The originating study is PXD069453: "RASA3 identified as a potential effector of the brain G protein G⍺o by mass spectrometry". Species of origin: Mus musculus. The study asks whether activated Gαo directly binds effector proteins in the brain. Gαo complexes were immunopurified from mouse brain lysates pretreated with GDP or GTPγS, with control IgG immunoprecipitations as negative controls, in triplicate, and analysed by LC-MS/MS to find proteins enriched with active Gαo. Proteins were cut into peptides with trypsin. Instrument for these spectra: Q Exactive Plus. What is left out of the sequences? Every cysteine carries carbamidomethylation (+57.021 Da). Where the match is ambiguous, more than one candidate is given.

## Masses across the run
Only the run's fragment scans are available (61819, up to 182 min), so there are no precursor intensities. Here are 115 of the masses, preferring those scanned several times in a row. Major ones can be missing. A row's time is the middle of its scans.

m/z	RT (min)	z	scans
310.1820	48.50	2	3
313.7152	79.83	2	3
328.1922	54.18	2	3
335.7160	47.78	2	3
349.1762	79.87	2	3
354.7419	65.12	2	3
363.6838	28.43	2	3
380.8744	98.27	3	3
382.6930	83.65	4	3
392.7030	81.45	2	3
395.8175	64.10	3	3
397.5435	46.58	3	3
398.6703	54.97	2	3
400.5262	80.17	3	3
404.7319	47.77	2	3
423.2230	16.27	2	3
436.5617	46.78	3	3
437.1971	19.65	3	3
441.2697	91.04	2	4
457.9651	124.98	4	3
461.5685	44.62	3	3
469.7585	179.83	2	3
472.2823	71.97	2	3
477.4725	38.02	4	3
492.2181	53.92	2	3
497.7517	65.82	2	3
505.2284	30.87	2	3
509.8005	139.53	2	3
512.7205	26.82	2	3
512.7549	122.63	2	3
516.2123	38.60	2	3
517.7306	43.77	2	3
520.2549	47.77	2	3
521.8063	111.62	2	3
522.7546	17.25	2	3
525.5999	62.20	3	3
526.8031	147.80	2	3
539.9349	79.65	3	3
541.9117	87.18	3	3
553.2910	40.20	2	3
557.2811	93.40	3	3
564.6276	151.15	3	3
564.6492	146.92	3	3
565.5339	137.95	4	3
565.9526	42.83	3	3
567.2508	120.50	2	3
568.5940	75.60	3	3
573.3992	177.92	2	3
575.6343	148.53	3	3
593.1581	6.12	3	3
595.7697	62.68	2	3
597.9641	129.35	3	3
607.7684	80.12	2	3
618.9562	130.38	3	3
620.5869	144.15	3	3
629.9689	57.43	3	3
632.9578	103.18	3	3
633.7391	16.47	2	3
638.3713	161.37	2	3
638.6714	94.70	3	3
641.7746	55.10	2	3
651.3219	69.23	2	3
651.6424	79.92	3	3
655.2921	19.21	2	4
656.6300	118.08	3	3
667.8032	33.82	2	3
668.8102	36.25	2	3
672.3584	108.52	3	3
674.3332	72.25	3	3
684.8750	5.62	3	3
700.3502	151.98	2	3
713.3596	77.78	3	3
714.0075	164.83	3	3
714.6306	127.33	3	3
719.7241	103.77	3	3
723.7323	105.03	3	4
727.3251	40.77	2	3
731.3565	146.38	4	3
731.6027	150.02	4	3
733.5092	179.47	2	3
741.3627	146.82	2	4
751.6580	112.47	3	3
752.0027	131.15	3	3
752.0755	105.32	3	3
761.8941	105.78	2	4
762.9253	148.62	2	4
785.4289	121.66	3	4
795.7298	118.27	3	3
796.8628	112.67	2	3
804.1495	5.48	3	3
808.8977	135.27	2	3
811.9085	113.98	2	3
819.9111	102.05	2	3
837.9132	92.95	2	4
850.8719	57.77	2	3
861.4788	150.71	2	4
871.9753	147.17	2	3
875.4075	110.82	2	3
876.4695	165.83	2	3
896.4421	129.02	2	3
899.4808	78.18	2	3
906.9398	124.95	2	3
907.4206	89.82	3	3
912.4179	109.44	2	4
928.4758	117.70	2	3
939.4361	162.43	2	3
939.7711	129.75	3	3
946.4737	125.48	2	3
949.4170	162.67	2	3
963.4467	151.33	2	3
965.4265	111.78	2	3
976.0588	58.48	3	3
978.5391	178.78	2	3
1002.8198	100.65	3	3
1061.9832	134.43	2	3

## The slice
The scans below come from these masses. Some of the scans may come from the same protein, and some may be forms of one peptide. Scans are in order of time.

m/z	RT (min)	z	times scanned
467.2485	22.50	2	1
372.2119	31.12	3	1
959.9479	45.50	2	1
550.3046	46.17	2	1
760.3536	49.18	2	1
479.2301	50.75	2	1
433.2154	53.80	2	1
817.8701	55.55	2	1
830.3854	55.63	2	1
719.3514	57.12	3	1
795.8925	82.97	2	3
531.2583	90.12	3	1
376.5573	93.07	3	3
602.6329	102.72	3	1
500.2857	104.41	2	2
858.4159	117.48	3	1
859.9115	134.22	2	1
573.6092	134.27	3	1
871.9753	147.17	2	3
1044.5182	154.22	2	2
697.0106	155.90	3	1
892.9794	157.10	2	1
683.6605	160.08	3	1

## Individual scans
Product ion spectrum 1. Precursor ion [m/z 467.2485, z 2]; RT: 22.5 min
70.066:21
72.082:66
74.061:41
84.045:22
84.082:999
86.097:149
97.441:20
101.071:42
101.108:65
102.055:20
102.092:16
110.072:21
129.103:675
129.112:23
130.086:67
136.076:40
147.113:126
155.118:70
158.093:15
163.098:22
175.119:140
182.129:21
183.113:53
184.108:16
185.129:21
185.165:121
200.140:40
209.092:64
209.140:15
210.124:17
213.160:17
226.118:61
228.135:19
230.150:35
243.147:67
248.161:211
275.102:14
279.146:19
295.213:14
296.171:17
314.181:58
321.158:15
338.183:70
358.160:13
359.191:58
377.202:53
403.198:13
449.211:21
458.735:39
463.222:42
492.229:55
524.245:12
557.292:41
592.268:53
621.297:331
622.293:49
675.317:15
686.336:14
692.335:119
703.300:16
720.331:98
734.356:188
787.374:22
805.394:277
Best hit: KALEDETK
Probability correct: 99%
Interpreted peaks: 74.06 = immonium T | 84.05 = immonium E-18 | 84.08 = immonium K-17 | 86.10 = immonium L/I | 101.11 = a1 | 102.06 = immonium E | 129.10 = y1-18 | 130.09 = y1-17 | 147.11 = y1 | 182.13 = b2-18 | 183.11 = b2-17 | 200.14 = b2 | 230.15 = y2-18 | 248.16 = y2 | 295.21 = b3-18 | 358.16 = internal LED | 359.19 = y3-18 | 377.20 = y3 | 403.20 = y7^2 | 458.74 = prec-17^2 | 492.23 = y4 | 557.29 = b5 | 686.34 = b6 | 734.36 = y6 | 787.37 = b7 | 805.39 = y7

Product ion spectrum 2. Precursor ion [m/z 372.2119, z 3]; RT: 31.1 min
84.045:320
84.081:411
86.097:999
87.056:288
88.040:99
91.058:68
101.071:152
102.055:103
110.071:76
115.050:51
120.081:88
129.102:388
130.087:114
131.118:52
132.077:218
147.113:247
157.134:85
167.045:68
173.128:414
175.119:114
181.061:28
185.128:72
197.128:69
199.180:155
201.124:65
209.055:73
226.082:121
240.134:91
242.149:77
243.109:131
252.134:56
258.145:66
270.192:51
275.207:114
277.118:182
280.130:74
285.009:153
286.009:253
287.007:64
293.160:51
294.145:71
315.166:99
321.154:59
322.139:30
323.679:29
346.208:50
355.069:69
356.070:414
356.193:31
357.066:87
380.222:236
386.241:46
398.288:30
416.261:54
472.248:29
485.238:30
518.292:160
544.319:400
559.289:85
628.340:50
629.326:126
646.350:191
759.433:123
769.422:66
Best hit: NQILQNEKK
Probability correct: 99%
Interpreted peaks: 84.05 = immonium E-18 | 84.08 = immonium K-17 | 86.10 = immonium L/I | 87.06 = a1 | 101.07 = immonium Q | 102.06 = immonium E | 129.10 = y1-18 | 130.09 = y1-17 | 147.11 = y1 | 226.08 = b2-17 | 243.11 = b2 | 275.21 = y2 | 315.17 = y5-17^2 | 323.68 = y5^2 | 356.19 = b3 | 380.22 = y6^2 | 386.24 = y3-18 | 485.24 = internal LQNE | 518.29 = y4 | 628.34 = y5-18 | 629.33 = y5-17 | 646.35 = y5 | 759.43 = y6

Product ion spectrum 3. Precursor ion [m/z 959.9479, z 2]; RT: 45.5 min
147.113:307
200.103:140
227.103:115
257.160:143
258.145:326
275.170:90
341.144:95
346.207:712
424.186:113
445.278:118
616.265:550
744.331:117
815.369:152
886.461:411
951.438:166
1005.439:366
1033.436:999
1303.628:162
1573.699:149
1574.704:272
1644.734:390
Best hit: ERNTDQASMPENTVAQK
Probability correct: 99%
Interpreted peaks: 147.11 = y1 | 200.10 = internal QA | 227.10 = internal PE | 257.16 = y2-18 | 258.15 = y2-17 | 275.17 = y2 | 341.14 = internal PEN | 346.21 = y3 | 445.28 = y4 | 616.27 = b5 | 744.33 = b6 | 815.37 = b7 | 886.46 = y8 | 951.44 = prec-17^2 | 1005.44 = a9 | 1033.44 = b9 | 1303.63 = y12 | 1573.70 = b14 | 1574.70 = b14+i | 1644.73 = b15

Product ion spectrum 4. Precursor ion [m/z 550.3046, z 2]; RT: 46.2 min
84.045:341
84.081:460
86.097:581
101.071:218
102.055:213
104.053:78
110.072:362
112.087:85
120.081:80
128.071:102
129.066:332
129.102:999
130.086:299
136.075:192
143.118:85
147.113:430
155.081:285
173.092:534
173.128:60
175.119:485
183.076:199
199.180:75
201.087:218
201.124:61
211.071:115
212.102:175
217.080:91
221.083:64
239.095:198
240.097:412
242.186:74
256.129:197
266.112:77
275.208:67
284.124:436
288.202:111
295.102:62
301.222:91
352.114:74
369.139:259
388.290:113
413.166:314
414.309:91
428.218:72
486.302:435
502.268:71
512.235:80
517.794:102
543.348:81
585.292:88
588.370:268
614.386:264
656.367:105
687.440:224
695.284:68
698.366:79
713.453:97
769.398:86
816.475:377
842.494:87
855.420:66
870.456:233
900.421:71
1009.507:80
Best hit: [+26.0157]-EQEVAELKK
Probability correct: 80%
Interpreted peaks: 84.05 = immonium E-18 | 84.08 = immonium K-17 | 86.10 = immonium L/I | 101.07 = immonium Q | 102.06 = immonium E | 128.07 = a1 | 129.10 = y1-18 | 130.09 = y1-17 | 147.11 = y1 | 256.13 = a2 | 266.11 = b2-18 | 275.21 = y2 | 284.12 = b2 | 388.29 = y3 | 413.17 = b3 | 512.24 = b4 | 588.37 = y5 | 687.44 = y6 | 695.28 = b6-17 | 816.48 = y7

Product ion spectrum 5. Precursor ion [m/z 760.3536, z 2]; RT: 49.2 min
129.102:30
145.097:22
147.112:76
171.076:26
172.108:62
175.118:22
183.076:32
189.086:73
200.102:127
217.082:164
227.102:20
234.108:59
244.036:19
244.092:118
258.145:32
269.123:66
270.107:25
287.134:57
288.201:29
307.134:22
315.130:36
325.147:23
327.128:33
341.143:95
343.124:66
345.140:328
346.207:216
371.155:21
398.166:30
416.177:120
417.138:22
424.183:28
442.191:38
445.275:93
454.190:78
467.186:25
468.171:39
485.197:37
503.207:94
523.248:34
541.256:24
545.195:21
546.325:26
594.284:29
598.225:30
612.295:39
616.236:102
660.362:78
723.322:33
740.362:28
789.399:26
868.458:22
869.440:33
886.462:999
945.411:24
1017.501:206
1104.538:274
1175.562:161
Against scan 3, this peptide measures about 399.19 Da lighter. The peaks in common include that scan's y1, y3, y4 and y8. Shifted by that mass: scan 3's b5 to 217.08 (b2 here), b6 to 345.14 (b3 here), b7 to 416.18 (b4 here).
Best hit: TDQASMPENTVAQK
Probability correct: 99%
Interpreted peaks: 129.10 = y1-18 | 147.11 = y1 | 172.11 = internal QA-28 | 189.09 = a2 | 200.10 = internal QA | 217.08 = b2 | 227.10 = internal PE | 244.09 = internal DQ | 258.15 = y2-17 | 269.12 = internal QAS-18 | 287.13 = internal QAS | 315.13 = internal DQA | 327.13 = b3-18 | 341.14 = internal PEN | 345.14 = b3 | 346.21 = y3 | 398.17 = b4-18 | 416.18 = b4 | 442.19 = internal PENT | 445.28 = y4 | 485.20 = b5-18 | 503.21 = b5 | 541.26 = internal PENTV | 546.33 = y5 | 612.30 = internal PENTVA | 616.24 = b6-18 | 660.36 = y6 | 789.40 = y7 | 868.46 = y8-18 | 869.44 = y8-17 | 886.46 = y8 | 1017.50 = y9 | 1104.54 = y10 | 1175.56 = y11

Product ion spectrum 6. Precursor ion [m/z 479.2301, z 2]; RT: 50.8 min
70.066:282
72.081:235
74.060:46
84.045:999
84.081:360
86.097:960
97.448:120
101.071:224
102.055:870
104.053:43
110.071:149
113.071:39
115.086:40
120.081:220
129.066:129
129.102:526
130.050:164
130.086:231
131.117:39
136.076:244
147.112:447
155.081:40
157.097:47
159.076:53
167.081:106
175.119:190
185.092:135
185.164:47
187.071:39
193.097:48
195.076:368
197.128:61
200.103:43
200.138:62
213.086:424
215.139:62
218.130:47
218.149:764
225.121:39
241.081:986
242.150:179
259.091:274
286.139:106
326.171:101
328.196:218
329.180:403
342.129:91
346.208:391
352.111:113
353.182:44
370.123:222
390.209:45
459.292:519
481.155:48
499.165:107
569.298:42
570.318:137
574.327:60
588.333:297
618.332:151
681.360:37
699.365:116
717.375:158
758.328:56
Best hit: [-17.0265]-QEEELQAK
Probability correct: 99%
Interpreted peaks: 84.05 = a1 | 84.08 = immonium K-17 | 86.10 = immonium L/I | 101.07 = immonium Q | 102.06 = immonium E | 129.10 = y1-18 | 130.09 = y1-17 | 147.11 = y1 | 200.10 = internal QA | 200.14 = y2-18 | 213.09 = a2 | 218.15 = y2 | 241.08 = b2 | 242.15 = internal LQ | 259.09 = internal EE | 328.20 = y3-18 | 329.18 = y3-17 | 342.13 = a3 | 346.21 = y3 | 352.11 = b3-18 | 370.12 = b3 | 459.29 = y4 | 481.16 = b4-18 | 499.17 = b4 | 570.32 = y5-18 | 588.33 = y5 | 699.37 = y6-18 | 717.38 = y6

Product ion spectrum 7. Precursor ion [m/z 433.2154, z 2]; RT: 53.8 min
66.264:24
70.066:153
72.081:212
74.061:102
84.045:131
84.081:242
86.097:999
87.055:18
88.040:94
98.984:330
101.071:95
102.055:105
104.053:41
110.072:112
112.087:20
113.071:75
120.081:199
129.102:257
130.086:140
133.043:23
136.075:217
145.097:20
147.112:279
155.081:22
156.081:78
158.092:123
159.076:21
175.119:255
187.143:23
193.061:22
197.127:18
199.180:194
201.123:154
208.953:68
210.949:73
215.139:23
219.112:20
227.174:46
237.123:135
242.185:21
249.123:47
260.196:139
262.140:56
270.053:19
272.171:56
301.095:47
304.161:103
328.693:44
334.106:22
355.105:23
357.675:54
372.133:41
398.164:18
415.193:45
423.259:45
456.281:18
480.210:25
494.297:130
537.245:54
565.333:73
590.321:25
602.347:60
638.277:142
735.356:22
Best hit: [+26.0157]-NCAAYLK
Probability correct: 90%
Interpreted peaks: 84.08 = immonium K-17 | 86.10 = immonium L/I | 87.06 = immonium N | 113.07 = a1 | 129.10 = y1-18 | 130.09 = y1-17 | 133.04 = immonium C(cam) | 136.08 = immonium Y | 147.11 = y1 | 242.19 = y2-18 | 260.20 = y2 | 301.10 = b2 | 355.11 = b3-17 | 372.13 = b3 | 423.26 = y3 | 494.30 = y4 | 565.33 = y5

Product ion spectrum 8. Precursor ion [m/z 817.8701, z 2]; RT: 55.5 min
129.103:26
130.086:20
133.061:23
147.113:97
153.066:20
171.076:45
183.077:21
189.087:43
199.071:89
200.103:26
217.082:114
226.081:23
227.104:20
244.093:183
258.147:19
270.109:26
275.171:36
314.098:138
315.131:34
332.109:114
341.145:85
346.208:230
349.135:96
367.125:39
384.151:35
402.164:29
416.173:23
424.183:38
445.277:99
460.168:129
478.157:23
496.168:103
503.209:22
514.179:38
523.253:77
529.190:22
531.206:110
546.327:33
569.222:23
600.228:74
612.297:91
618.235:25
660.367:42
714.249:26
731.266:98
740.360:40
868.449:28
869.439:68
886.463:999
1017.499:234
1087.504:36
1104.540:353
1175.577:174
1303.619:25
Compared with scan 5, this peptide measures about 115.03 Da heavier. Recurring here: that scan's y3, y4, y5, y6, y8, y9, y10 and y11. Shifted by that mass: scan 5's b2 to 332.11 (b3 here), b3 to 460.17 (b4 here), b4 to 531.21 (b5 here), b5 to 618.24 (b6 here).
Best hit: N[+0.9840]TDQASMPENTVAQK
Probability correct: 99%
Interpreted peaks: 129.10 = y1-18 | 130.09 = y1-17 | 147.11 = y1 | 189.09 = a2 | 199.07 = b2-18 | 200.10 = internal QA | 217.08 = b2 | 227.10 = internal PE | 244.09 = internal DQ | 258.15 = y2-17 | 275.17 = y2 | 314.10 = b3-18 | 315.13 = internal DQA | 332.11 = b3 | 341.15 = internal PEN | 346.21 = y3 | 402.16 = internal DQAS | 445.28 = y4 | 460.17 = b4 | 503.21 = a5 | 514.18 = b5-17 | 531.21 = b5 | 546.33 = y5 | 600.23 = b6-18 | 612.30 = internal PENTVA | 618.24 = b6 | 660.37 = y6 | 731.27 = b7-18 | 868.45 = y8-18 | 869.44 = y8-17 | 886.46 = y8 | 1017.50 = y9 | 1087.50 = y10-17 | 1104.54 = y10 | 1175.58 = y11 | 1303.62 = y12

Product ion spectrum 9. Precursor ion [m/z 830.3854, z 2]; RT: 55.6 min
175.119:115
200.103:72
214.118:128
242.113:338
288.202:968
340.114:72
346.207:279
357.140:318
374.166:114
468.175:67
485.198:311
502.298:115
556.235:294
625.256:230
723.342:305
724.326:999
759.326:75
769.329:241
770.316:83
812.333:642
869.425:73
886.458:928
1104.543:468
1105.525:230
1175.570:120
Best hit: [+26.0157]-NTDQASMPENTVAQK
Probability correct: 35%
Interpreted peaks: 200.10 = internal QA | 214.12 = a2 | 242.11 = b2 | 340.11 = b3-17 | 346.21 = y3 | 357.14 = b3 | 468.18 = b4-17 | 485.20 = b4 | 556.24 = b5 | 625.26 = b6-18 | 886.46 = y8 | 1104.54 = y10 | 1175.57 = y11

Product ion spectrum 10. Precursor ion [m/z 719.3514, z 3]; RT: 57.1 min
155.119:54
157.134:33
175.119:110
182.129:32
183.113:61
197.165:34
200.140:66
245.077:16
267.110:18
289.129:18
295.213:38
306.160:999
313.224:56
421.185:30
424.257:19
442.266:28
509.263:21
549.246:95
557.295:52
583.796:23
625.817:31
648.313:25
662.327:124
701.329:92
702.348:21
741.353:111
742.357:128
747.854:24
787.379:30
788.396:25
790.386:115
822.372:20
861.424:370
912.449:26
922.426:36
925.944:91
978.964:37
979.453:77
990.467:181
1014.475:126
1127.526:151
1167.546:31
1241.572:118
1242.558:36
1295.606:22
Against scan 1, the neutral mass is about 1222.55 Da heavier. Recurring here: that scan's b2, b5 and b7. Moved by the same mass, divided by the ion's charge: that scan's y7^2 to 1014.48 (y17^2 here).
Best hit: KALEDETKNHEAQIQDMR
Probability correct: 99%
Interpreted peaks: 175.12 = y1 | 182.13 = b2-18 | 183.11 = b2-17 | 200.14 = b2 | 245.08 = internal ED | 267.11 = internal HE | 289.13 = y2-17 | 295.21 = b3-18 | 306.16 = y2 | 313.22 = b3 | 421.19 = y3 | 424.26 = b4-18 | 442.27 = b4 | 549.25 = y4 | 557.30 = b5 | 583.80 = b10^2 | 648.31 = b11^2 | 662.33 = y5 | 747.85 = b13^2 | 787.38 = b7 | 790.39 = y6 | 861.42 = y7 | 922.43 = y15^2 | 925.94 = b16^2 | 978.96 = y16^2 | 990.47 = y8 | 1014.48 = y17^2 | 1127.53 = y9 | 1241.57 = y10 | 1295.61 = b11

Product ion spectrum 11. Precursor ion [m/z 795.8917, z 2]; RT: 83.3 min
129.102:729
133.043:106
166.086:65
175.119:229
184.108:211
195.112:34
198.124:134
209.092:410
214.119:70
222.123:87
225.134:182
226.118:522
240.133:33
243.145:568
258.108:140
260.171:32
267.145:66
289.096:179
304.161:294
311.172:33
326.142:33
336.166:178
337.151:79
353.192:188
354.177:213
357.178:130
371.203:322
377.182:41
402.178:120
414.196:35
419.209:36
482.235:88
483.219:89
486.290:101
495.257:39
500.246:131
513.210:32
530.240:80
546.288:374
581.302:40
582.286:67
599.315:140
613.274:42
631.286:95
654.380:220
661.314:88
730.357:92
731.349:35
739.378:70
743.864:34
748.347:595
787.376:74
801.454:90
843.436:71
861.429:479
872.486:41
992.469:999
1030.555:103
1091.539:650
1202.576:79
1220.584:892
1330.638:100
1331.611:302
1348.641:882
Best hit: NKQEVMISDLEER
Probability correct: 99%
Interpreted peaks: 175.12 = y1 | 225.13 = b2-18 | 226.12 = b2-17 | 243.15 = b2 | 258.11 = internal QE | 304.16 = y2 | 353.19 = b3-18 | 354.18 = b3-17 | 357.18 = internal QEV | 371.20 = b3 | 482.24 = b4-18 | 483.22 = b4-17 | 500.25 = b4 | 546.29 = y4 | 581.30 = b5-18 | 582.29 = b5-17 | 599.32 = b5 | 661.31 = y5 | 730.36 = b6 | 748.35 = y6 | 787.38 = prec-17^2 | 843.44 = b7 | 861.43 = y7 | 992.47 = y8 | 1091.54 = y9 | 1202.58 = y10-18 | 1220.58 = y10 | 1330.64 = y11-18 | 1331.61 = y11-17 | 1348.64 = y11

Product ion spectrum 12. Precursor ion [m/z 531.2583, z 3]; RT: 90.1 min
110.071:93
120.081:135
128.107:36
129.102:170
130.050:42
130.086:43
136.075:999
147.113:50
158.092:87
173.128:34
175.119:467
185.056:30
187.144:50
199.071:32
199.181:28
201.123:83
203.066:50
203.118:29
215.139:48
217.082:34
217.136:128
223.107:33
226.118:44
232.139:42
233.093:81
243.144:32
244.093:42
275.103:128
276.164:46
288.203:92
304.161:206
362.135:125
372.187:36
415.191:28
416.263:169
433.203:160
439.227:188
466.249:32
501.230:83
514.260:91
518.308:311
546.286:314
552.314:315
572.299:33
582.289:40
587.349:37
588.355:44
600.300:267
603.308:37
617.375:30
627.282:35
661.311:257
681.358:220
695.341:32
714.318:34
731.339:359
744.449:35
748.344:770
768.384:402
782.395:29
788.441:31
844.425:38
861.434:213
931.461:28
Compared with scan 11, this peptide measures about 0.98 Da heavier. Shared peaks include scan 11's b2, y1, y2, y4, y5, y6 and y7. Moved by the same mass: that scan's b3 to 372.19, b4 to 501.23, b5 to 600.30, b6 to 731.34, b7 to 844.43.
Best hit: NKQ[+0.9840]EVMISDLEER
Probability correct: 85%
Runners-up: N[+0.9840]KQEVMISDLEER (15%)
Interpreted peaks (first sequence): 158.09 = y1-17 | 173.13 = internal IS-28 | 175.12 = y1 | 185.06 = internal SD-18 | 201.12 = internal IS | 203.07 = internal SD | 226.12 = b2-17 | 243.14 = b2 | 304.16 = y2 | 372.19 = b3 | 415.19 = y3-18 | 433.20 = y3 | 501.23 = b4 | 546.29 = y4 | 572.30 = a5 | 582.29 = b5-18 | 600.30 = b5 | 661.31 = y5 | 714.32 = b6-17 | 731.34 = b6 | 748.34 = y6 | 844.43 = b7 | 861.43 = y7 | 931.46 = b8

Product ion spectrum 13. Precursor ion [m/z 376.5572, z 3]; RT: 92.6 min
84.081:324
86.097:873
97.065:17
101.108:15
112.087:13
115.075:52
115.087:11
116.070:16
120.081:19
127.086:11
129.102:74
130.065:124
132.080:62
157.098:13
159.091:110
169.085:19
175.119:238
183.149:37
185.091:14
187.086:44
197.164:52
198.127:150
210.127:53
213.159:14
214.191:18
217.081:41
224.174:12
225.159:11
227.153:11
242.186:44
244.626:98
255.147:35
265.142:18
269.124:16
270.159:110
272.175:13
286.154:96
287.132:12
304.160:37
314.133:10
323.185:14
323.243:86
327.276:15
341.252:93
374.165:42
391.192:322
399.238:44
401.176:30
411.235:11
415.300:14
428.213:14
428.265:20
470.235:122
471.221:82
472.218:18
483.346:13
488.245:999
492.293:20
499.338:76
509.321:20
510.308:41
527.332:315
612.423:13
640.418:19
Best hit: KLVWIPSER
Probability correct: 99%
Interpreted peaks: 84.08 = immonium K-17 | 86.10 = immonium L/I | 101.11 = a1 | 112.09 = immonium R-17 | 157.10 = internal PS-28 | 159.09 = immonium W | 175.12 = y1 | 185.09 = internal PS | 213.16 = internal LV | 214.19 = a2 | 217.08 = internal SE | 224.17 = b2-18 | 225.16 = b2-17 | 242.19 = b2 | 244.63 = y4^2 | 286.15 = internal VW | 287.13 = y2-17 | 304.16 = y2 | 314.13 = internal PSE | 323.24 = b3-18 | 341.25 = b3 | 374.17 = y3-17 | 391.19 = y3 | 399.24 = internal LVW | 470.24 = y4-18 | 471.22 = y4-17 | 488.25 = y4 | 499.34 = a4 | 509.32 = b4-18 | 510.31 = b4-17 | 527.33 = b4 | 612.42 = a5 | 640.42 = b5

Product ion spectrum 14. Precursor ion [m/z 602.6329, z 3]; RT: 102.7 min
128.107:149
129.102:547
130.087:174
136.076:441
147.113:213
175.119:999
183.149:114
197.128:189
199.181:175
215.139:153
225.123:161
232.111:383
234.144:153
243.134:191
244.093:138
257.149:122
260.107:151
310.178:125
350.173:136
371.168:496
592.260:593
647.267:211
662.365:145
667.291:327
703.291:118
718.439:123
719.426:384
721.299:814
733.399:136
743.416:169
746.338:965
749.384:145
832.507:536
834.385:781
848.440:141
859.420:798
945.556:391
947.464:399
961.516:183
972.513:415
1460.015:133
Best hit: KMEEEVLLLEDQN[+0.9840]SK
Probability correct: 65%
Runners-up: KMEEEVLLLEDQ[+0.9840]NSK (30%)
Interpreted peaks (first sequence): 129.10 = y1-18 | 130.09 = y1-17 | 147.11 = y1 | 215.14 = internal LE-28 | 225.12 = internal LE-18 | 234.14 = y2 | 243.13 = internal LE | 244.09 = internal DQ | 371.17 = b3-18 | 592.26 = y5 | 647.27 = b5 | 703.29 = y6-18 | 721.30 = y6 | 746.34 = b6 | 834.39 = y7 | 859.42 = b7 | 947.46 = y8 | 972.51 = b8

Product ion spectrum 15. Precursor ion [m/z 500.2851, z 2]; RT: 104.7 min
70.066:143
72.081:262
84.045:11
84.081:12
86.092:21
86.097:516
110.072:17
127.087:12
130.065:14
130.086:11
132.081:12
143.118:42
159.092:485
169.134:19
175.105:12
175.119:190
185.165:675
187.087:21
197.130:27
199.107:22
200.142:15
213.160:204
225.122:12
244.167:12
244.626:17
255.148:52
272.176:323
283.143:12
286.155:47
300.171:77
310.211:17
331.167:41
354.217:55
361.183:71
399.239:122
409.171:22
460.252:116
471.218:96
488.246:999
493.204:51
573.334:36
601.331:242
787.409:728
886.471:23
Compared with scan 13, the neutral mass is about 128.09 Da lighter. The peaks in common include scan 13's y1, y4 and y4^2. Moved by the same mass: scan 13's b3 to 213.16 (b2 here), b4 to 399.24 (b3 here).
Best hit: LVWIPSER
Probability correct: 99%
Interpreted peaks: 70.07 = immonium P | 72.08 = immonium V | 84.05 = immonium E-18 | 86.10 = immonium L/I | 159.09 = immonium W | 175.12 = y1 | 185.17 = a2 | 213.16 = b2 | 244.63 = y4^2 | 272.18 = internal WI-28 | 286.16 = internal VW | 300.17 = internal WI | 399.24 = b3 | 471.22 = y4-17 | 488.25 = y4 | 601.33 = y5 | 787.41 = y6 | 886.47 = y7

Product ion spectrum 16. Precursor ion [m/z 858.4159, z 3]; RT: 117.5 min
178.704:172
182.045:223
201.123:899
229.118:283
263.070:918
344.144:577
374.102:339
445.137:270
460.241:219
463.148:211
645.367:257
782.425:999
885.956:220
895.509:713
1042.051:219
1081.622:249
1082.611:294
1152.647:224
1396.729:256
Best hit: VEDM[+15.9949]AELTCLNEASVLHNLKDR
Probability correct: 90%
Interpreted peaks: 201.12 = a2 | 229.12 = b2 | 263.07 = internal DM[+15.9949] | 344.14 = b3 | 463.15 = internal EDM[+15.9949]A | 645.37 = y5 | 782.43 = y6 | 895.51 = y7 | 1152.65 = y10

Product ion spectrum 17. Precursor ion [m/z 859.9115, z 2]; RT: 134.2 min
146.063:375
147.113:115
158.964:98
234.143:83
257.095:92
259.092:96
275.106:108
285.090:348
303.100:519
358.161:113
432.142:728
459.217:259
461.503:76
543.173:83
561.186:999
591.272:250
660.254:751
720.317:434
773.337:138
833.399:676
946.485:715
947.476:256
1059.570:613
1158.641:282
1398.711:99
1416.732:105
Best hit: [+26.0157]-M[+15.9949]EEEVLLLEDQNSK
Probability correct: 85%
Interpreted peaks: 146.06 = a1 | 147.11 = y1 | 234.14 = y2 | 259.09 = internal EE | 275.11 = a2 | 285.09 = b2-18 | 303.10 = b2 | 358.16 = internal EEV | 432.14 = b3 | 459.22 = y4-17 | 543.17 = b4-18 | 561.19 = b4 | 591.27 = y5 | 660.25 = b5 | 720.32 = y6 | 773.34 = b6 | 833.40 = y7 | 946.49 = y8 | 1059.57 = y9 | 1158.64 = y10 | 1398.71 = y12-18 | 1416.73 = y12

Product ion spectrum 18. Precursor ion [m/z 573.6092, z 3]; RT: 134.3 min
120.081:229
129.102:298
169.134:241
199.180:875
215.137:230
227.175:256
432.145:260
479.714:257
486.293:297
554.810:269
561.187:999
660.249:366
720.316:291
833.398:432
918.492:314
Best hit: [+42.0106]-MEEEVLLLEDQNSK
Probability correct: 40%
Interpreted peaks: 129.10 = y1-18 | 199.18 = internal LL-28 | 227.18 = internal LL | 432.15 = b3 | 561.19 = b4 | 660.25 = b5 | 720.32 = y6 | 833.40 = y7

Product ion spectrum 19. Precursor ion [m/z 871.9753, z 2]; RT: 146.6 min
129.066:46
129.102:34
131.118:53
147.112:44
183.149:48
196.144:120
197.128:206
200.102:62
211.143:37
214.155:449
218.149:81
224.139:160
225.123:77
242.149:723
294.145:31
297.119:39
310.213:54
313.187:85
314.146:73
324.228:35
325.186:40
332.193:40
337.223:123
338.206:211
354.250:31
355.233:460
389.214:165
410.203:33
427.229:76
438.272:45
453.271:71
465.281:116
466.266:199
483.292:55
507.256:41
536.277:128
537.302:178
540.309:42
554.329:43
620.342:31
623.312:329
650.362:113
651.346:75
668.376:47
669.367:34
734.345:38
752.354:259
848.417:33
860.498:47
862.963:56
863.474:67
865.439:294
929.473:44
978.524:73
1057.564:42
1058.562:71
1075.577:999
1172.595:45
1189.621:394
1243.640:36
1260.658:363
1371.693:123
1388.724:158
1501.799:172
Best hit: QLLQANPILESFGNAK
Probability correct: 99%
Interpreted peaks: 129.10 = y1-18 | 147.11 = y1 | 183.15 = internal PI-28 | 200.10 = internal QA | 211.14 = internal PI | 214.16 = a2 | 218.15 = y2 | 224.14 = b2-18 | 225.12 = b2-17 | 242.15 = b2 | 313.19 = internal LQA | 314.15 = internal QAN | 324.23 = internal PIL | 325.19 = internal NPI | 332.19 = y3 | 337.22 = b3-18 | 338.21 = b3-17 | 355.23 = b3 | 389.21 = y4 | 427.23 = internal LQAN | 438.27 = internal NPIL | 453.27 = internal PILE | 465.28 = b4-18 | 466.27 = b4-17 | 483.29 = b4 | 536.28 = y5 | 537.30 = b5-17 | 554.33 = b5 | 623.31 = y6 | 650.36 = b6-18 | 651.35 = b6-17 | 668.38 = b6 | 734.35 = y7-18 | 752.35 = y7 | 848.42 = y8-17 | 860.50 = b8-18 | 862.96 = prec-18^2 | 865.44 = y8 | 978.52 = y9 | 1057.56 = y10-18 | 1075.58 = y10 | 1172.60 = y11-17 | 1189.62 = y11 | 1243.64 = y12-17 | 1260.66 = y12 | 1371.69 = y13-17 | 1388.72 = y13 | 1501.80 = y14

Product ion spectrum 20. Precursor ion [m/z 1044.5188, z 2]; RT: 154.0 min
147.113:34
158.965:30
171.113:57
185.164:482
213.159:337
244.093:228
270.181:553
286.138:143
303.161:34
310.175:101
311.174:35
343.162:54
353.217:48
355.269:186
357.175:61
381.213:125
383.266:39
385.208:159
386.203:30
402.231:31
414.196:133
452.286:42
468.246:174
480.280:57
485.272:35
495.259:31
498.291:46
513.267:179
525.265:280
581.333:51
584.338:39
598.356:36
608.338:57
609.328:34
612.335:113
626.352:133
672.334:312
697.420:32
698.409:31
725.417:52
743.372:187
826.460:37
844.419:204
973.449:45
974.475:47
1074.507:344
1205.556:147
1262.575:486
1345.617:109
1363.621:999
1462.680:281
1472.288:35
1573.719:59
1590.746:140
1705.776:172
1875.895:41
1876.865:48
Best hit: IVGLDQVTGMTETAFGSAYK
Probability correct: 99%
Interpreted peaks: 147.11 = y1 | 171.11 = internal GL | 185.16 = a2 | 213.16 = b2 | 244.09 = internal DQ | 270.18 = b3 | 286.14 = internal GLD | 310.18 = y2 | 343.16 = internal DQV | 355.27 = a4 | 357.18 = internal LDQ | 381.21 = y3 | 383.27 = b4 | 385.21 = internal VGLD | 386.20 = internal QVTG | 414.20 = internal GLDQ | 468.25 = y4 | 480.28 = b5-18 | 498.29 = b5 | 525.27 = y5 | 598.36 = a6 | 608.34 = b6-18 | 609.33 = b6-17 | 626.35 = b6 | 672.33 = y6 | 697.42 = a7 | 725.42 = b7 | 743.37 = y7 | 826.46 = b8 | 844.42 = y8 | 1074.51 = y10 | 1205.56 = y11 | 1262.58 = y12 | 1345.62 = y13-18 | 1363.62 = y13 | 1462.68 = y14 | 1573.72 = y15-17 | 1590.75 = y15 | 1705.78 = y16 | 1875.90 = y18

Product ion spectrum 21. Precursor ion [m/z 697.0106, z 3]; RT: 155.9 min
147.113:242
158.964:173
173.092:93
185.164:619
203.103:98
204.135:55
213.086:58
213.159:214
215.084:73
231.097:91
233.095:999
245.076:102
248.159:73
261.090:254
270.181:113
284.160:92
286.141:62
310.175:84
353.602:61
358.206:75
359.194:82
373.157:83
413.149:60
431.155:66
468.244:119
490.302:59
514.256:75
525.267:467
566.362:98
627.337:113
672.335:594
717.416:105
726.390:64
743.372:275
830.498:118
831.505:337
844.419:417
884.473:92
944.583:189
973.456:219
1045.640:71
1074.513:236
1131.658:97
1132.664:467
Against scan 20, the neutral mass is about 0.99 Da heavier. Shared peaks include scan 20's y1, y2, y4, y5, y6, y7, y8 and y10. Shifted by that mass: scan 20's b6 to 627.34.
Best hit: IVGLDQ[+0.9840]VTGMTETAFGSAYK
Probability correct: 95%
Interpreted peaks: 147.11 = y1 | 173.09 = internal TA | 185.16 = a2 | 203.10 = internal TE-28 | 213.09 = internal TE-18 | 213.16 = b2 | 215.08 = internal MT-18 | 231.10 = internal TE | 233.10 = internal MT | 245.08 = internal DQ[+0.9840] | 270.18 = b3 | 286.14 = internal GLD | 310.18 = y2 | 468.24 = y4 | 525.27 = y5 | 627.34 = b6 | 672.34 = y6 | 743.37 = y7 | 844.42 = y8 | 884.47 = b9 | 973.46 = y9 | 1074.51 = y10

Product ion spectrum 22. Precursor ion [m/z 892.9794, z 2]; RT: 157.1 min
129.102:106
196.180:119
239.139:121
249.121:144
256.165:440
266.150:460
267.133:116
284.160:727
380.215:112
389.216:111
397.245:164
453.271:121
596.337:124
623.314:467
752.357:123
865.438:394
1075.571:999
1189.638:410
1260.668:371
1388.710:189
Compared with scan 19, this peptide measures about 42.01 Da heavier. Recurring here: scan 19's y4, y6, y7, y8, y10, y11, y12 and y13. Moved by the same mass: scan 19's b2 to 284.16, b3 to 397.25, b5 to 596.34.
Best hit: [+42.0106]-QLLQANPILESFGNAK
Probability correct: 50%
Interpreted peaks: 129.10 = y1-18 | 256.17 = a2 | 266.15 = b2-18 | 267.13 = b2-17 | 284.16 = b2 | 380.22 = b3-17 | 389.22 = y4 | 397.25 = b3 | 453.27 = internal PILE | 596.34 = b5 | 623.31 = y6 | 752.36 = y7 | 865.44 = y8 | 1075.57 = y10 | 1189.64 = y11 | 1260.67 = y12 | 1388.71 = y13

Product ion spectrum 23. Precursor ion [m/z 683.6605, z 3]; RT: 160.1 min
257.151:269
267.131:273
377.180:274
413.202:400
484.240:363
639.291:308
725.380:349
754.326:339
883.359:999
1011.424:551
Best hit: [+42.0106]-ELQAQIAELQEDFESEK
Probability correct: 40%
Interpreted peaks: 257.15 = a2 | 267.13 = b2-18 | 413.20 = b3 | 484.24 = b4 | 639.29 = y5 | 725.38 = b6 | 754.33 = y6 | 883.36 = y7 | 1011.42 = y8

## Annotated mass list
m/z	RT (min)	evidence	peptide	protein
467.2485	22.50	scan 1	KALEDETK	Myh10
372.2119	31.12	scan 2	NQILQNEKK	Myh10
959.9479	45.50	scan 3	ERNTDQASMPENTVAQK	Myh10
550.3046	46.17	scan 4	[+26.0157]-EQEVAELKK (uncertain)	Myh10, if the peptide is right
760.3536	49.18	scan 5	TDQASMPENTVAQK	Myh10
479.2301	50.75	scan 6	[-17.0265]-QEEELQAK	Myh10
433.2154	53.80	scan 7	[+26.0157]-NCAAYLK	Myh10 (or a close relative)
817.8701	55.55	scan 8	N[+0.9840]TDQASMPENTVAQK	Myh10
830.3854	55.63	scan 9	[+26.0157]-NTDQASMPENTVAQK (only a guess)	Myh10, if the peptide is right
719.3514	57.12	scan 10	KALEDETKNHEAQIQDMR	Myh10
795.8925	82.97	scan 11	NKQEVMISDLEER	Myh10
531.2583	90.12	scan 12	NKQ[+0.9840]EVMISDLEER (site uncertain)	Myh10
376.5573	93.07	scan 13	KLVWIPSER	Myh10
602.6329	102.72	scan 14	KMEEEVLLLEDQN[+0.9840]SK (site uncertain)	Myh10
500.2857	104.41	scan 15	LVWIPSER	Myh10
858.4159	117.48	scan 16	VEDM[+15.9949]AELTCLNEASVLHNLKDR	Myh10
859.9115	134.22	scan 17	[+26.0157]-M[+15.9949]EEEVLLLEDQNSK	Myh10
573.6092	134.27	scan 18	[+42.0106]-MEEEVLLLEDQNSK (only a guess)	Myh10, if the peptide is right
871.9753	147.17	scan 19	QLLQANPILESFGNAK	Myh10
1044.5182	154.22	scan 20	IVGLDQVTGMTETAFGSAYK	Myh10
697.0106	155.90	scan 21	IVGLDQ[+0.9840]VTGMTETAFGSAYK	Myh10
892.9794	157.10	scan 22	[+42.0106]-QLLQANPILESFGNAK (uncertain)	Myh10, if the peptide is right
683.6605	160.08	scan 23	[+42.0106]-ELQAQIAELQEDFESEK (only a guess)	Myh10, if the peptide is right

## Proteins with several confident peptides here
- Scans 1, 2, 3, 5, 6, 7, 8, 10, 11, 12, 13, 14, 15, 16, 17, 19, 20 and 21: 16 peptides of Myosin-10 (Myh10, Q61879). These scans cover residues 34-42, 87-108, 217-232, 364-380, 625-644, 822-828, 850-857, 938-946, 982-996, 1030-1042 and 1181-1198 of its 1976 residues. 1 of the peptides could also come from a close relative. Scans 4, 9, 18, 22 and 23 may belong here too.